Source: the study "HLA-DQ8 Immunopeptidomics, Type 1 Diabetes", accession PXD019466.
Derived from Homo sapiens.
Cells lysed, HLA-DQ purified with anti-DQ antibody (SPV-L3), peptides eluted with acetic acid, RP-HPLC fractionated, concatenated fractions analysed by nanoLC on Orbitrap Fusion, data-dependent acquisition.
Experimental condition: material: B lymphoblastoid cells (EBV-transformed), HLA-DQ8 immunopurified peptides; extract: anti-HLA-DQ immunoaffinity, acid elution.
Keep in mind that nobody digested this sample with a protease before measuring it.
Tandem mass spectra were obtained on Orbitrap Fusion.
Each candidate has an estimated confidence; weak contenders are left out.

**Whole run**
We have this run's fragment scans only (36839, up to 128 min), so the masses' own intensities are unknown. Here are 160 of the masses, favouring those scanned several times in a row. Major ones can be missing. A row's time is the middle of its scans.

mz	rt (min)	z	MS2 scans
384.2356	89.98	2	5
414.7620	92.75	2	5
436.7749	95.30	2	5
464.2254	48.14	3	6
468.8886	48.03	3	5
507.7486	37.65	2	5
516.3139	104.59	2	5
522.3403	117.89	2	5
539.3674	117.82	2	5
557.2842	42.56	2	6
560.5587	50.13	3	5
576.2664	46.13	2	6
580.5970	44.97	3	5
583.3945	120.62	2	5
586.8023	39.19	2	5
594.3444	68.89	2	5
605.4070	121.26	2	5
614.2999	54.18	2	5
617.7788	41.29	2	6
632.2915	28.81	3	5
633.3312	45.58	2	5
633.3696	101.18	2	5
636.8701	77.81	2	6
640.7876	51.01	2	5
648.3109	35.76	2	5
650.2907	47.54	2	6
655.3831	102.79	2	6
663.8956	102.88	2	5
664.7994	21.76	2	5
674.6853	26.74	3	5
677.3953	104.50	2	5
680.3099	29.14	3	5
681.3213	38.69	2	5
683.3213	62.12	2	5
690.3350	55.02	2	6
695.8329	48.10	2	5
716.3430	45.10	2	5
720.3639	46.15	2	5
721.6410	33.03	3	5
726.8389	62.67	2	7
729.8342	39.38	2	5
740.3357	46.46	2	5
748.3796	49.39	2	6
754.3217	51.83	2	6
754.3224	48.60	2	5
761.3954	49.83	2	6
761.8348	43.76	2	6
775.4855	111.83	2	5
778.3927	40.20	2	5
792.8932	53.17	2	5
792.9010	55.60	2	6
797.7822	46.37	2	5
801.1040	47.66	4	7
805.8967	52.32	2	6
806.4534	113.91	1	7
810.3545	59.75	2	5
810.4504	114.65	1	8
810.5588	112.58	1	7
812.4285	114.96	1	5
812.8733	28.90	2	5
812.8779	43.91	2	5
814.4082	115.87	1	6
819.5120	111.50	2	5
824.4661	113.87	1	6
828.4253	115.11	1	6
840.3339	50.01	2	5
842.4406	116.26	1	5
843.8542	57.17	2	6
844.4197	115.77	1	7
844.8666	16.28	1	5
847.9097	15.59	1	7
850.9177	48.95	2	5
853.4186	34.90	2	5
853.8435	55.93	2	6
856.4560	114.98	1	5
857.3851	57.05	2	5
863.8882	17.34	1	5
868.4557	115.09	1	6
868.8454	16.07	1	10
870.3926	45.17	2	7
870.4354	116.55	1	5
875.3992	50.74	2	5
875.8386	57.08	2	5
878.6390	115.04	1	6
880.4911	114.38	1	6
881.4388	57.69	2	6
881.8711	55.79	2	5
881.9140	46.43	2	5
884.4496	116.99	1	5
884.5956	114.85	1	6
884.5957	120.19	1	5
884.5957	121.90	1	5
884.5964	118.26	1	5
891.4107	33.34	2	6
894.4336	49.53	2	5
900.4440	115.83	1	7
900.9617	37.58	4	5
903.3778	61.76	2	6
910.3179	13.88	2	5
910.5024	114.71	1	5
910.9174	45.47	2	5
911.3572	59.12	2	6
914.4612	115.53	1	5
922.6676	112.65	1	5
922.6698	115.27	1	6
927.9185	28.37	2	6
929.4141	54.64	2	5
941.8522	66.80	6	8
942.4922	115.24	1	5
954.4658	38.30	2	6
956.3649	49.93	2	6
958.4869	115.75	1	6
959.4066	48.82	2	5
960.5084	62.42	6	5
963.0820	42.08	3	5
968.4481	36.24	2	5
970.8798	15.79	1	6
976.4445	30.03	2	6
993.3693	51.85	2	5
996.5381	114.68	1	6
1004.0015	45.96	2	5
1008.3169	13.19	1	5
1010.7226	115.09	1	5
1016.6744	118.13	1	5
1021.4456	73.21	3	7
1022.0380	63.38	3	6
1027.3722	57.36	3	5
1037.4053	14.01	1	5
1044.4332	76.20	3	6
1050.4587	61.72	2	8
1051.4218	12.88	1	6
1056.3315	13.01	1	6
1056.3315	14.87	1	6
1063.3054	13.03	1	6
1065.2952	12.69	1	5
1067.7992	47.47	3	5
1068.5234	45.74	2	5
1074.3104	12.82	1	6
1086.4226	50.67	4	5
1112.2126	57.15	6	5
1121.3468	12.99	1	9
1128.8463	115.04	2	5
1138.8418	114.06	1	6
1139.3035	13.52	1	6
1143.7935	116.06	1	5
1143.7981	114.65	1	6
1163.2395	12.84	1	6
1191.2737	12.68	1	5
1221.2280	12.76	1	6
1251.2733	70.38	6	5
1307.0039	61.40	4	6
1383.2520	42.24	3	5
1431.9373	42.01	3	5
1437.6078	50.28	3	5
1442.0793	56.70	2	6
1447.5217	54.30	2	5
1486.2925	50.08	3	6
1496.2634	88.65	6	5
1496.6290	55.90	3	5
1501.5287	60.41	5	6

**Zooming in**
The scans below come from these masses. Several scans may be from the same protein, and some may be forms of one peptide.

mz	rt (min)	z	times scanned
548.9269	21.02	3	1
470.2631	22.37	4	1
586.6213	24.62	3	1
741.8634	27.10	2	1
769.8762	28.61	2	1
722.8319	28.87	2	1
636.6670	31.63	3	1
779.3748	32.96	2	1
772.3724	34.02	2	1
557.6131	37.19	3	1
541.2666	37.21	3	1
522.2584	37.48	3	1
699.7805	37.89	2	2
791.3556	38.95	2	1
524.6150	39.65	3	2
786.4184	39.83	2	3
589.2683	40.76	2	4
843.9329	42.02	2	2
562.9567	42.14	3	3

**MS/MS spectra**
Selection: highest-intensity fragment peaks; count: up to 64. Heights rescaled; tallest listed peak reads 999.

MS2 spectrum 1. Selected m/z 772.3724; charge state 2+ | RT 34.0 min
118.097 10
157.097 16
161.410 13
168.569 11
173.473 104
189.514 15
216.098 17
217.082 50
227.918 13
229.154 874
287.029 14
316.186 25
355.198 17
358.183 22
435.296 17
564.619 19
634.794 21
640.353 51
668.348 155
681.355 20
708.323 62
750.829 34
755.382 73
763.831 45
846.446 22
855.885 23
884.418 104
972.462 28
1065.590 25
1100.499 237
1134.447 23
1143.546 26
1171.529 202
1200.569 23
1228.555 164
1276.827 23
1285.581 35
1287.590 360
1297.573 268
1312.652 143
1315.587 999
Peptide candidates:
  GGRSPGGVSESEAGSPL | high, 99%
Assigned peaks: 1315.587 (b15); 229.154 (y2); 1287.590 (a15); 1297.573 (b15-H2O); 1100.499 (b12); 1171.529 (b13); 1228.555 (b14); 668.348 (b8); 884.418 (b10); 755.382 (b9); 640.353 (a8); 217.082 (int. SE); 1143.546 (a13); 316.186 (y3); 358.183 (b4); 216.098 (int. AGS); 355.198 (y4-H2O); 157.097 (int. GV)

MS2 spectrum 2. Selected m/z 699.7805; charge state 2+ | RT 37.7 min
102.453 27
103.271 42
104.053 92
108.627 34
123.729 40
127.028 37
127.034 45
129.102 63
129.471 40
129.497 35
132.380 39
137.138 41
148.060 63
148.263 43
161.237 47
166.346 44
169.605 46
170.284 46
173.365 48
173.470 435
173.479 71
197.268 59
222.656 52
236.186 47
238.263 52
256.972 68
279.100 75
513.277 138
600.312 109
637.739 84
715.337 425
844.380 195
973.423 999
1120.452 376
Peptide candidates:
  [+42.0106]-ARGSVSDEEM[+15.9949]ME | high, 99%
Assigned peaks: 973.423 (b9); 715.337 (b7); 1120.452 (b10); 844.380 (b8); 513.277 (b5); 600.312 (b6); 104.053 (imm(M)); 279.100 (y2); 148.060 (y1)

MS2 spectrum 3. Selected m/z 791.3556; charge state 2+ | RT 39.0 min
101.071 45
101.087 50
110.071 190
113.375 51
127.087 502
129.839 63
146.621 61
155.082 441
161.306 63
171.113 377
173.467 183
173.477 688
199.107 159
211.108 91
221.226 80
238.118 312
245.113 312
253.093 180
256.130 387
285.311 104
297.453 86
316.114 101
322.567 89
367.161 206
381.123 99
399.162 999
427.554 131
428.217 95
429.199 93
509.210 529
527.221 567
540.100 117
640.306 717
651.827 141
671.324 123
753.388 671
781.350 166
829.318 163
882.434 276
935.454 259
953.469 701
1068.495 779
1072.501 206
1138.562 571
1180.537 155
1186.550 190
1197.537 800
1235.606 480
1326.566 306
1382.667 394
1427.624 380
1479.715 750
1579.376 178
Peptide candidates:
  GPTEEDAEIIQHDQ | high, 99%
Assigned peaks: 399.162 (y3); 1197.537 (y10); 1068.495 (y9); 640.306 (y5); 953.469 (y8); 753.388 (y6); 527.221 (y4); 509.210 (y4-H2O); 127.087 (a2); 155.082 (b2); 256.130 (b3); 1427.624 (y12); 171.113 (int. PT-CO); 238.118 (b3-H2O); 1326.566 (y11); 882.434 (y7); 935.454 (y8-H2O); 367.161 (b4-H2O); 110.071 (imm(H)); 253.093 (int. HD); 829.318 (b8); 199.107 (int. PT); 316.114 (int. EDA); 429.199 (int. DAEI); 101.071 (imm(Q))

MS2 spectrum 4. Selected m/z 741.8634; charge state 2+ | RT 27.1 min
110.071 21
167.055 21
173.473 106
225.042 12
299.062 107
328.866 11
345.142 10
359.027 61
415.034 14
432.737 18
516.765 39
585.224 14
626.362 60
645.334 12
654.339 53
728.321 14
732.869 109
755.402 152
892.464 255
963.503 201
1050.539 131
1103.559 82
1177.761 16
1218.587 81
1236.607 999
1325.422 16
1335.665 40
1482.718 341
Peptide candidates:
  IRNIEEHASADVE | high, 99%
Assigned peaks: 1236.607 (b11); 1482.718 (parent); 892.464 (b7); 963.503 (b8); 755.402 (b6); 1050.539 (b9); 1103.559 (b10-H2O); 1218.587 (b11-H2O); 626.362 (b5); 1335.665 (b12); 516.765 (b9-H2O++); 110.071 (imm(H)); 728.321 (y7); 345.142 (int. ASAD)

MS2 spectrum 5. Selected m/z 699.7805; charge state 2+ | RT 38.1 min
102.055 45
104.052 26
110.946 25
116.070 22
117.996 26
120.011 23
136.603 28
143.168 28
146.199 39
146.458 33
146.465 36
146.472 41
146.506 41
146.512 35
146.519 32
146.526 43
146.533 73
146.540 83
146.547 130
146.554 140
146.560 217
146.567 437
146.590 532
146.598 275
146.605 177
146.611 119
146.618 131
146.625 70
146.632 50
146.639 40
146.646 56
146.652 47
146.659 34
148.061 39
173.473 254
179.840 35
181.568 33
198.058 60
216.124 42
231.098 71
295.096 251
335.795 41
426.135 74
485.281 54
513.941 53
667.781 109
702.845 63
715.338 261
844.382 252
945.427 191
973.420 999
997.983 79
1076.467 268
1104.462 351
Same precursor as scan 2 and at about the same time. A modification may sit on another residue here, which would move the fragments between the two sites. The peaks in common include that scan's b7, b8, b9 and y1.
Peptide candidates:
  [+42.0106]-ARGSVSDEEMM[+15.9949]E | fairly high, 90%
Assigned peaks: 973.420 (b9); 1104.462 (b10); 1076.467 (a10); 715.338 (b7); 844.382 (b8); 295.096 (y2); 945.427 (a9); 667.781 (parent-CH4SO++); 426.135 (y3); 231.098 (y2-CH4SO); 102.055 (imm(E)); 148.061 (y1); 104.052 (imm(M))

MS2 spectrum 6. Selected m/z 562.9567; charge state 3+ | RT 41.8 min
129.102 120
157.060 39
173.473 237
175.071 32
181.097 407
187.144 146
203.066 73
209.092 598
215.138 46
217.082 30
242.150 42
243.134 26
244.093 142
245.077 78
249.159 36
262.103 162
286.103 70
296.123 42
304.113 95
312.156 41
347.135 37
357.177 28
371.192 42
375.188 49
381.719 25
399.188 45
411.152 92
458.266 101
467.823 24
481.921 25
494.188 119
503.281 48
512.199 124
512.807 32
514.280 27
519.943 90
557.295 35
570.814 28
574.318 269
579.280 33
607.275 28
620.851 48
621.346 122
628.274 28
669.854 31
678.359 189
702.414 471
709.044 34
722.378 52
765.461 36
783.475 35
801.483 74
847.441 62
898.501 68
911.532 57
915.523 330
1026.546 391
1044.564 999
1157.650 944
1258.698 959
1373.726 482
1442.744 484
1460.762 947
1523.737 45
Peptide candidates:
  EPSDTIENVKAKIQD | high, 99%
Assigned peaks: 1044.564 (y9); 1258.698 (y11); 1460.762 (y13); 1157.650 (y10); 209.092 (b2-H2O); 1442.744 (y13-H2O); 1373.726 (y12); 702.414 (y6); 915.523 (y8); 574.318 (y5); 678.359 (y12-H2O++); 262.103 (y2); 187.144 (int. TI-CO); 244.093 (y2-H2O); 512.199 (b5-H2O); 458.266 (y8++); 304.113 (int. SDT); 411.152 (b4-H2O); 519.943 (y14+++); 245.077 (y2-NH3); 801.483 (y7); 203.066 (int. SD); 286.103 (int. SDT-H2O); 898.501 (y8-NH3); 375.188 (y3); 620.851 (y11-H2O++); 503.281 (y4); 215.138 (int. TI); 242.150 (int. IQ); 296.123 (b3-H2O); 783.475 (y7-H2O); 557.295 (y5-NH3); 175.071 (int. SD-CO); 217.082 (int. DT); 570.814 (y10-NH3++); 357.177 (y3-H2O); 243.134 (int. IE)

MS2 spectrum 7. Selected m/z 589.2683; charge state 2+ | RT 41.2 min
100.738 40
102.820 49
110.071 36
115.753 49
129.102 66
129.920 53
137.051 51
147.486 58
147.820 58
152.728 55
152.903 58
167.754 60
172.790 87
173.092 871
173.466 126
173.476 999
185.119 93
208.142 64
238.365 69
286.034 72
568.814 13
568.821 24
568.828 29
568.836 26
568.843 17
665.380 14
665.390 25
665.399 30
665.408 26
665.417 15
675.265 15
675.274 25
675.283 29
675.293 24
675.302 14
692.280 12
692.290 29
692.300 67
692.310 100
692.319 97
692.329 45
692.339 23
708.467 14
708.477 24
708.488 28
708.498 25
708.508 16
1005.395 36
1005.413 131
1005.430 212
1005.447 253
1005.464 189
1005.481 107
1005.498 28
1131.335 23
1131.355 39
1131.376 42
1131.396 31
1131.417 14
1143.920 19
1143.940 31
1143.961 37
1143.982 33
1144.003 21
Peptide candidates: no peptide assigned

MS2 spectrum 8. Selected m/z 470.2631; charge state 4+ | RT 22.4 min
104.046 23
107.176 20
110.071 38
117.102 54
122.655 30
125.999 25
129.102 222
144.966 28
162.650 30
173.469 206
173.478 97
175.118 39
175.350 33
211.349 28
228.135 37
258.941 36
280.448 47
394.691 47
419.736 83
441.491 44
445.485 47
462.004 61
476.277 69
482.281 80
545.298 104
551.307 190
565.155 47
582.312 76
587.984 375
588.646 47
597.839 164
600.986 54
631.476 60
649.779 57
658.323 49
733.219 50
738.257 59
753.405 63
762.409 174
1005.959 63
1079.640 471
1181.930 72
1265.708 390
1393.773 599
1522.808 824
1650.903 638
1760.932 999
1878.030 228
Peptide candidates:
  VQKEQADKLAREHGIR | high, 99%
Assigned peaks: 1522.808 (y13); 1650.903 (y14); 1393.773 (y12); 1079.640 (y9); 1265.708 (y11); 1878.030 (parent); 597.839 (y10++); 419.736 (y7++); 482.281 (y4); 476.277 (y8++); 175.118 (y1); 110.071 (imm(H)); 228.135 (b2)

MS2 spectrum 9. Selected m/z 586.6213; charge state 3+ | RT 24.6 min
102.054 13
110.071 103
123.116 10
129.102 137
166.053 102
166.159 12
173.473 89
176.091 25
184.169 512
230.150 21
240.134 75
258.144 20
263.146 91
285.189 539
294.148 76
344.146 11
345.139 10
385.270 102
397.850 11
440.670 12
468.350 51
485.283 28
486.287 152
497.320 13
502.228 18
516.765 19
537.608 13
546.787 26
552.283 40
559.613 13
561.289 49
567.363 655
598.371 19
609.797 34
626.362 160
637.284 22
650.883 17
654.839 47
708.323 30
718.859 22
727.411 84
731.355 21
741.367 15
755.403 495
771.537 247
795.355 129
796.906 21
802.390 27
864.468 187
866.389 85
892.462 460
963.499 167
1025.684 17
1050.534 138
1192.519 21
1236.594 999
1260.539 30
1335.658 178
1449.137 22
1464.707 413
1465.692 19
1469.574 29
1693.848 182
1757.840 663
Against scan 4, this peptide measures about 275.13 Da heavier. Recurring here: scan 4's b5, b6, b7, b8, b9, b11 and b12.
Peptide candidates:
  IRNIEEHASADVEKM[+15.9949] | high, 99%
Assigned peaks: 1236.594 (b11); 1757.840 (parent); 755.403 (b6); 892.462 (b7); 1464.707 (b13); 864.468 (a7); 1335.658 (b12); 963.499 (b8); 626.362 (b5); 1050.534 (b9); 795.355 (y7); 110.071 (imm(H)); 166.053 (y1); 866.389 (y8); 727.411 (a6); 294.148 (y2); 240.134 (int. EK-H2O); 561.289 (b10++); 552.283 (b10-H2O++); 609.797 (b11-H2O++); 708.323 (y6); 802.390 (y8-CH4SO); 637.284 (y5); 731.355 (y7-CH4SO); 230.150 (y2-CH4SO); 796.906 (b14++); 258.144 (int. EK); 516.765 (b9-H2O++); 598.371 (a5); 502.228 (y9++); 497.320 (b4); 102.054 (imm(E)); 344.146 (int. DVE); 345.139 (int. ASAD)

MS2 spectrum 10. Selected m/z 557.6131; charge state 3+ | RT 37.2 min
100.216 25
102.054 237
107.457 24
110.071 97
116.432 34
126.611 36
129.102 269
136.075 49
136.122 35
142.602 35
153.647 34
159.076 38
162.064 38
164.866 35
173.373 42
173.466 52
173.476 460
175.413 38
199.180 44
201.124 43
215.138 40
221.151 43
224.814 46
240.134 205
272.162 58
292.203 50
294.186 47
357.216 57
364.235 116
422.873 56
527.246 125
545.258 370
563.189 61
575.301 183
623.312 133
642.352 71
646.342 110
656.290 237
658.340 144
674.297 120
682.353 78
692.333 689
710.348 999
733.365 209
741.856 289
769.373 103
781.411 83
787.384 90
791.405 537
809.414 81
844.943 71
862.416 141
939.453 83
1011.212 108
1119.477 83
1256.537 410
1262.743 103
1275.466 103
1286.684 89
Peptide candidates:
  IIHGSDSVESAEKEIG | high, 99%
Assigned peaks: 710.348 (b7); 692.333 (b7-H2O); 791.405 (b8-H2O); 741.856 (b14++); 102.054 (imm(E)); 733.365 (y7); 575.301 (y5); 862.416 (y8); 623.312 (b6); 364.235 (b3); 646.342 (y6); 110.071 (imm(H)); 809.414 (b8); 682.353 (a7); 199.180 (a2); 159.076 (int. SA)

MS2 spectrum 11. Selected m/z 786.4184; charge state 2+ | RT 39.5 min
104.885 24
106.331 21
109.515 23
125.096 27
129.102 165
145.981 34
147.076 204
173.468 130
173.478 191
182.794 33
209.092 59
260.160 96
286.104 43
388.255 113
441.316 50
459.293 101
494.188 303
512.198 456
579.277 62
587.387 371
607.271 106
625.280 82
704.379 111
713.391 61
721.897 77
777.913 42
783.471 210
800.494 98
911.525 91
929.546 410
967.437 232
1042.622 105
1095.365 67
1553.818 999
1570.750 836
Against scan 6, the neutral mass is about 115.03 Da lighter. Shifted by that mass: scan 6's y2 to 147.076 (y1 here), y3 to 260.160 (y2 here), y4 to 388.255 (y3 here), y5 to 459.293 (y4 here), y6 to 587.387 (y5 here).
Peptide candidates:
  EPSDTIENVKAKIQ | high, 99%
Assigned peaks: 512.198 (b5-H2O); 929.546 (y8); 587.387 (y5); 967.437 (b9-H2O); 783.471 (y7-NH3); 147.076 (y1); 388.255 (y3); 704.379 (b13-H2O++); 1042.622 (y9); 459.293 (y4); 800.494 (y7); 260.160 (y2); 911.525 (y8-H2O); 625.280 (b6-H2O); 721.897 (y13++); 713.391 (b13++); 209.092 (b2-H2O); 441.316 (int. KAKI); 777.913 (parent-NH3++)

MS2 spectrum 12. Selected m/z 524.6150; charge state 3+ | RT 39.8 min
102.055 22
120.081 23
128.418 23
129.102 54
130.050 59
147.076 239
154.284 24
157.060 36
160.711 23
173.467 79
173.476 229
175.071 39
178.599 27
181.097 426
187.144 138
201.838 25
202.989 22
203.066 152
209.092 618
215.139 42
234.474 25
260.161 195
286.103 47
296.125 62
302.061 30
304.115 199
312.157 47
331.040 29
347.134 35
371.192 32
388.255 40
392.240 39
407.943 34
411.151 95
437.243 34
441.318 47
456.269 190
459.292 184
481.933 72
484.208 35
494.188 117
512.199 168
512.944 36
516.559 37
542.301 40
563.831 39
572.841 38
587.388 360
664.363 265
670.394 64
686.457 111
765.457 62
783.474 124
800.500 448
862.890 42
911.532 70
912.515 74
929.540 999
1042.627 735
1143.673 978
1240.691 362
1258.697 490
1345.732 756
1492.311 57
The same neutral mass as scan 11, at another charge and at about the same time. The peaks in common include that scan's y1, y2, y3, y4, y5, y7, y8 and y9.
Peptide candidates:
  EPSDTIENVKAKIQ | high, 99%
Assigned peaks: 929.540 (y8); 1143.673 (y10); 1345.732 (y12); 1042.627 (y9); 209.092 (b2-H2O); 1258.697 (y11); 800.500 (y7); 1240.691 (y11-H2O); 587.388 (y5); 664.363 (y12-H2O++); 147.076 (y1); 304.115 (int. SDT); 260.161 (y2); 456.269 (y8-H2O++); 459.292 (y4); 512.199 (b5-H2O); 203.066 (int. SD); 187.144 (int. TI-CO); 783.474 (y7-NH3); 686.457 (y6); 411.151 (b4-H2O); 912.515 (y8-NH3); 911.532 (y8-H2O); 296.125 (b3-H2O); 130.050 (y1-NH3); 286.103 (int. SDT-H2O); 441.318 (int. KAKI); 215.139 (int. TI); 388.255 (y3); 563.831 (y10-NH3++); 392.240 (y7-NH3++); 175.071 (int. SD-CO); 102.055 (a1)

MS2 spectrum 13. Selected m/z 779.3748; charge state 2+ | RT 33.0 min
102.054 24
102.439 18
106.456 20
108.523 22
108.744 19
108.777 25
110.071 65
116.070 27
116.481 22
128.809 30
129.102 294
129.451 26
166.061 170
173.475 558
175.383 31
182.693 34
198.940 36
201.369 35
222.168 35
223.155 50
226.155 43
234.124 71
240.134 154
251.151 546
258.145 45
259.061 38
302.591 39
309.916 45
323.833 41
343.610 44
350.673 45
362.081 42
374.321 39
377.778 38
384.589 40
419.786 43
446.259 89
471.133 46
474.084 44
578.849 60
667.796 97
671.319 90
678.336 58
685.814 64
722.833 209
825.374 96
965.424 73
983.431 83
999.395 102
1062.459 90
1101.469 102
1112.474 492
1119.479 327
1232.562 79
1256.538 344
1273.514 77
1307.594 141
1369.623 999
Peptide candidates:
  IHGSDSVESAEKEIG | fairly high, 90%
Assigned peaks: 1369.623 (b13); 251.151 (b2); 1112.474 (b11); 722.833 (y14++); 240.134 (int. EK-H2O); 1307.594 (y13); 825.374 (b8); 446.259 (y4); 983.431 (b10); 1232.562 (y12-H2O); 965.424 (b10-H2O); 110.071 (imm(H)); 223.155 (a2); 258.145 (int. EK); 102.054 (imm(E))

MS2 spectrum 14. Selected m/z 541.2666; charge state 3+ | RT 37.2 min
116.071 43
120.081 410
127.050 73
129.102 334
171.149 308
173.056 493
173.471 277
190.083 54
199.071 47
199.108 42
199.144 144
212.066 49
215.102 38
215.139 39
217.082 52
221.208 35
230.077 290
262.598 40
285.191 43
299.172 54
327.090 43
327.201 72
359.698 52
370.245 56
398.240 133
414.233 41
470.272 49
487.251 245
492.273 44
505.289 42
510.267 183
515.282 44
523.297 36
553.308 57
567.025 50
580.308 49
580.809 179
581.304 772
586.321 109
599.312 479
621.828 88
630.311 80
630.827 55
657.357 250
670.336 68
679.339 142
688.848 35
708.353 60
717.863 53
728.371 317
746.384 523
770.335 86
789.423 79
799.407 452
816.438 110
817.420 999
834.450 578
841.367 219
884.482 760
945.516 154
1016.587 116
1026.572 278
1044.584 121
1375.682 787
Peptide candidates:
  ELREAFAKVDTDGNG | high, 99%
Assigned peaks: 817.420 (b7); 1375.682 (b12); 581.304 (b5-H2O); 746.384 (b6); 173.056 (y2-NH3); 599.312 (b5); 799.407 (b7-H2O); 120.081 (imm(F)); 728.371 (b6-H2O); 230.077 (y3-NH3); 1026.572 (b9-H2O); 510.267 (b4-H2O); 945.516 (b8); 679.339 (b12-H2O++); 1044.584 (b9); 1016.587 (a9); 621.828 (b11-H2O++); 789.423 (a7); 630.827 (b11++); 190.083 (y2); 217.082 (int. DT); 580.308 (b10++); 470.272 (int. LREA); 199.071 (int. DT-H2O); 414.233 (int. AKVD); 215.139 (a2); 215.102 (int. VD)

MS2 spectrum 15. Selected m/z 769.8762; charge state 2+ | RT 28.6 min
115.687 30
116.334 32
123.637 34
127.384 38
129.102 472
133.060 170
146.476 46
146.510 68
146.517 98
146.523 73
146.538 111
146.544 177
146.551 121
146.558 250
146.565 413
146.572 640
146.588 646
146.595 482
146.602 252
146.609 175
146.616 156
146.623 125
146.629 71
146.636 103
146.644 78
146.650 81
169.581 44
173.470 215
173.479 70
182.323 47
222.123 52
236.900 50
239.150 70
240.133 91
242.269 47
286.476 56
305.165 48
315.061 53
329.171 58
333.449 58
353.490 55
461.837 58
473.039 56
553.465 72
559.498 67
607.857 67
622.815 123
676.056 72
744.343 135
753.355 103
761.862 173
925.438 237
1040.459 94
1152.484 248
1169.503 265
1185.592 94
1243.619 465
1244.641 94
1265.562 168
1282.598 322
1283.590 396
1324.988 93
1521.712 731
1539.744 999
Peptide candidates:
  KQLEDGRTLSDYN | high, 99%
Assigned peaks: 1243.619 (b11); 1282.598 (y11); 1169.503 (y10); 1152.484 (y10-NH3); 925.438 (y8); 133.060 (y1); 1265.562 (y11-NH3); 1040.459 (y9); 240.133 (b2-NH3); 239.150 (b2-H2O)

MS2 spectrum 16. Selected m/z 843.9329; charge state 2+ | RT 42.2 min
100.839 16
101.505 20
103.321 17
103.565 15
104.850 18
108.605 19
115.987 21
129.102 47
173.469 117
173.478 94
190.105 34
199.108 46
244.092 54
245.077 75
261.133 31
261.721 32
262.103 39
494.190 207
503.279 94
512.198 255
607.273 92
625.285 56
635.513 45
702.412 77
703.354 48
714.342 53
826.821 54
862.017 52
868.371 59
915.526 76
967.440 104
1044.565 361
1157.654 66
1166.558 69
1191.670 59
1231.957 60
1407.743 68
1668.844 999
Same neutral mass as scan 6, at another charge and at about the same time. The peaks in common include scan 6's y2, y4, y6, y8, y9 and y10.
Peptide candidates:
  EPSDTIENVKAKIQD | fairly high, 90%
Assigned peaks: 1044.565 (y9); 512.198 (b5-H2O); 967.440 (b9-H2O); 503.279 (y4); 702.412 (y6); 915.526 (y8); 245.077 (y2-NH3); 1166.558 (b11-H2O); 1407.743 (b13-H2O); 1157.654 (y10); 868.371 (b8-H2O); 625.285 (b6-H2O); 244.092 (y2-H2O); 199.108 (a2); 262.103 (y2)

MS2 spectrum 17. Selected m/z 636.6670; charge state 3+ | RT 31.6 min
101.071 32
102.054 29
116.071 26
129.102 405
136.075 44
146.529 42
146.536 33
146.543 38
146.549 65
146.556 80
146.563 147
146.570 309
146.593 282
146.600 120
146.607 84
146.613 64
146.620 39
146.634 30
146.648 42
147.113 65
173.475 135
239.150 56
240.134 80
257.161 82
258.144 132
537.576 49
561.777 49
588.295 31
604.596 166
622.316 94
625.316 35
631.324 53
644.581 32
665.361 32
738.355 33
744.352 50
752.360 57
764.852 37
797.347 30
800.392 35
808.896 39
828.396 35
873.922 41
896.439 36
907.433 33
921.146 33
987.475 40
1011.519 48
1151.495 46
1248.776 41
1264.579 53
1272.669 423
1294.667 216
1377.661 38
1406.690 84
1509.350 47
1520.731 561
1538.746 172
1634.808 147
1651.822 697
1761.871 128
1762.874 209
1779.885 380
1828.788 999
Compared with scan 15, this peptide measures about 369.24 Da heavier. Moved by the same mass: that scan's y8 to 1294.667 (y11 here), y10 to 1538.746 (y13 here), y11 to 1651.822 (y14 here).
Peptide candidates:
  KQLEDGRTLSDYNIQK | high, 99%
Assigned peaks: 1651.822 (y14); 1520.731 (b13); 129.102 (y1-H2O); 1779.885 (y15); 1294.667 (y11); 1762.874 (b15 isotope); 1538.746 (y13); 1634.808 (y14-NH3); 258.144 (y2-NH3); 1761.871 (b15); 622.316 (b11++); 1406.690 (b12); 257.161 (b2); 240.134 (b2-NH3); 147.113 (y1); 752.360 (b13-NH3++); 239.150 (b2-H2O); 136.075 (imm(Y)); 808.896 (b14-NH3++); 665.361 (y5); 101.071 (imm(Q)); 102.054 (imm(E))

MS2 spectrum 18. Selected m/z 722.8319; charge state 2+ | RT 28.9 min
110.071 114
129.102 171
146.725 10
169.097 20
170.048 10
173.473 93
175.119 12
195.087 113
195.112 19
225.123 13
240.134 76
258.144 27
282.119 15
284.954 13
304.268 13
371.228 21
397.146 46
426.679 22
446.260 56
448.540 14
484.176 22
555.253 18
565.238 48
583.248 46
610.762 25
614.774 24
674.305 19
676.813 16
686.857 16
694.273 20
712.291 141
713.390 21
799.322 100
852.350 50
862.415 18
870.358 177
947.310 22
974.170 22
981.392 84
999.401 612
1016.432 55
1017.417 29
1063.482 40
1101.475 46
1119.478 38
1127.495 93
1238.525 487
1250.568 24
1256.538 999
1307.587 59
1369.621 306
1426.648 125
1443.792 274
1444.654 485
Compared with scan 13, the neutral mass is about 113.09 Da lighter. Shared peaks include scan 13's y4 and y13. Moved by the same mass: scan 13's b8 to 712.291 (b7 here), b10 to 870.358 (b9 here), b11 to 999.401 (b10 here), b13 to 1256.538 (b12 here).
Peptide candidates:
  HGSDSVESAEKEIG | high, 99%
Assigned peaks: 1256.538 (b12); 999.401 (b10); 1238.525 (b12-H2O); 1444.654 (parent); 1369.621 (b13); 870.358 (b9); 712.291 (b7); 110.071 (imm(H)); 195.087 (b2); 799.322 (b8); 1127.495 (b11); 981.392 (b10-H2O); 240.134 (int. EK-H2O); 1307.587 (y13); 446.260 (y4); 852.350 (b9-H2O); 565.238 (b6-H2O); 583.248 (b6); 397.146 (b4); 258.144 (int. EK); 1250.568 (y12); 484.176 (b5); 426.679 (b9-H2O++); 371.228 (int. KEI); 694.273 (b7-H2O); 862.415 (y8); 555.253 (a6); 282.119 (b3)

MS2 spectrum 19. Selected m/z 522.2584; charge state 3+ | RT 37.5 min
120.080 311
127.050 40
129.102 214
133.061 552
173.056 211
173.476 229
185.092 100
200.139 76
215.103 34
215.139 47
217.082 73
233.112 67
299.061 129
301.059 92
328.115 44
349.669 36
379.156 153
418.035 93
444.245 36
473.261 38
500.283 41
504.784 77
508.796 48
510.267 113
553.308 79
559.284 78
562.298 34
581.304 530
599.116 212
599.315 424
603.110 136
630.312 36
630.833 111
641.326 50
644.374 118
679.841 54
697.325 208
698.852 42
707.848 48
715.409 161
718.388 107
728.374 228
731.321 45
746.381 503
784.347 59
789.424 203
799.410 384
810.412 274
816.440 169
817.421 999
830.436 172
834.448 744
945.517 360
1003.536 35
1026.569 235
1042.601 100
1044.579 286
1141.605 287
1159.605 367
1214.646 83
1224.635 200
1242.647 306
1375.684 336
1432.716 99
Relative to scan 14, this peptide measures about 57.02 Da lighter. Recurring here: scan 14's b5, b6, b7, b8, b9, b11++ and b12. Shifted by that mass: scan 14's y2 to 133.061 (y1 here).
Peptide candidates:
  ELREAFAKVDTDGN | high, 99%
Assigned peaks: 817.421 (b7); 133.061 (y1); 581.304 (b5-H2O); 746.381 (b6); 599.315 (b5); 799.410 (b7-H2O); 1159.605 (b10); 945.517 (b8); 1375.684 (b12); 120.080 (imm(F)); 1242.647 (b11-H2O); 1141.605 (b10-H2O); 1044.579 (b9); 1026.569 (b9-H2O); 728.374 (b6-H2O); 173.056 (y2-NH3); 789.424 (a7); 510.267 (b4-H2O); 630.833 (b11++); 718.388 (a6); 1432.716 (b13); 200.139 (int. AK); 217.082 (int. DT); 679.841 (b12-NH3++); 707.848 (b13-H2O++); 215.139 (a2); 731.321 (y7-NH3); 473.261 (b8++); 444.245 (int. KVDT); 215.103 (int. VD)

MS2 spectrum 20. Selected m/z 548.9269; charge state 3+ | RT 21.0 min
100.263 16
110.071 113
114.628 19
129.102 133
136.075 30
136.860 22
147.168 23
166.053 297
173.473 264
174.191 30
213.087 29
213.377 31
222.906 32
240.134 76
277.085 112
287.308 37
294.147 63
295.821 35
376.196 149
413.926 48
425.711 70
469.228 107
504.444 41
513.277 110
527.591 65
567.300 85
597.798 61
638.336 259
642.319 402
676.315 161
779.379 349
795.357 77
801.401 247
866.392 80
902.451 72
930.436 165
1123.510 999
Relative to scan 9, this peptide measures about 113.08 Da lighter. The peaks in common include that scan's y1, y2, y7 and y8. Moved by the same mass: that scan's b5 to 513.277 (b4 here), b6 to 642.319 (b5 here), b7 to 779.379 (b6 here), b11 to 1123.510 (b10 here).
Peptide candidates:
  RNIEEHASADVEKM[+15.9949] | high, 99%
Assigned peaks: 1123.510 (b10); 642.319 (b5); 779.379 (b6); 166.053 (y1); 676.315 (b12++); 110.071 (imm(H)); 513.277 (b4); 469.228 (b8++); 866.392 (y8); 795.357 (y7); 425.711 (b7++); 527.591 (parent-CH4SO+++); 294.147 (y2)

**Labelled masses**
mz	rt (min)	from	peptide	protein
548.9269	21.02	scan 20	RNIEEHASADVEKM[+15.9949]	RAB8A
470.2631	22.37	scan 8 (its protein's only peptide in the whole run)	VQKEQADKLAREHGIR	RAB13 (rests on one peptide)
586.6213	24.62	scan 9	IRNIEEHASADVEKM[+15.9949]	RAB8A
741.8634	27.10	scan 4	IRNIEEHASADVE	RAB8A
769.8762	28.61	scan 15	KQLEDGRTLSDYN	UBA52 (or a close relative)
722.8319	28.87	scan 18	HGSDSVESAEKEIG	NME1
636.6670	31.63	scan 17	KQLEDGRTLSDYNIQK	UBA52 (or a close relative)
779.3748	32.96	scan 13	IHGSDSVESAEKEIG	NME1
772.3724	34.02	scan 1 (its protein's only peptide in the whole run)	GGRSPGGVSESEAGSPL	IL21R (rests on one peptide)
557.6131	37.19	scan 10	IIHGSDSVESAEKEIG	NME1
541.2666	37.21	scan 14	ELREAFAKVDTDGNG	LCP1
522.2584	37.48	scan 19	ELREAFAKVDTDGN	LCP1
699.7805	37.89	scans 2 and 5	[+42.0106]-ARGSVSDEEM[+15.9949]ME	LCP1
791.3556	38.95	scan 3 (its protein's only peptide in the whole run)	GPTEEDAEIIQHDQ	ATP6V0A1 (rests on one peptide)
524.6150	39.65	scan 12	EPSDTIENVKAKIQ	UBA52 (or a close relative)
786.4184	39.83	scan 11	EPSDTIENVKAKIQ	UBA52 (or a close relative)
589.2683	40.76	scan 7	unknown	-
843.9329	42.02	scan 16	EPSDTIENVKAKIQD	UBA52 (or a close relative)
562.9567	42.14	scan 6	EPSDTIENVKAKIQD	UBA52 (or a close relative)

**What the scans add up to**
- Scans 2, 5, 14 and 19: 3 peptides of Plastin-2 (LCP1, P13796). These scans cover residues 2-27 of its 627 residues.
- Scans 4, 9 and 20: 3 peptides of Ras-related protein Rab-8A (RAB8A, P61006). These scans cover residues 103-117 of its 207 residues.
- Scans 6, 11, 12, 15, 16 and 17: 4 peptides of Ubiquitin-ribosomal protein eL40 fusion protein (UBA52, P62987). These scans cover residues 18-32 and 48-63 of its 128 residues. Each could also come from a close relative.
- Scans 10, 13 and 18: 3 peptides of Nucleoside diphosphate kinase A (NME1, P15531). These scans cover residues 116-131 of its 152 residues.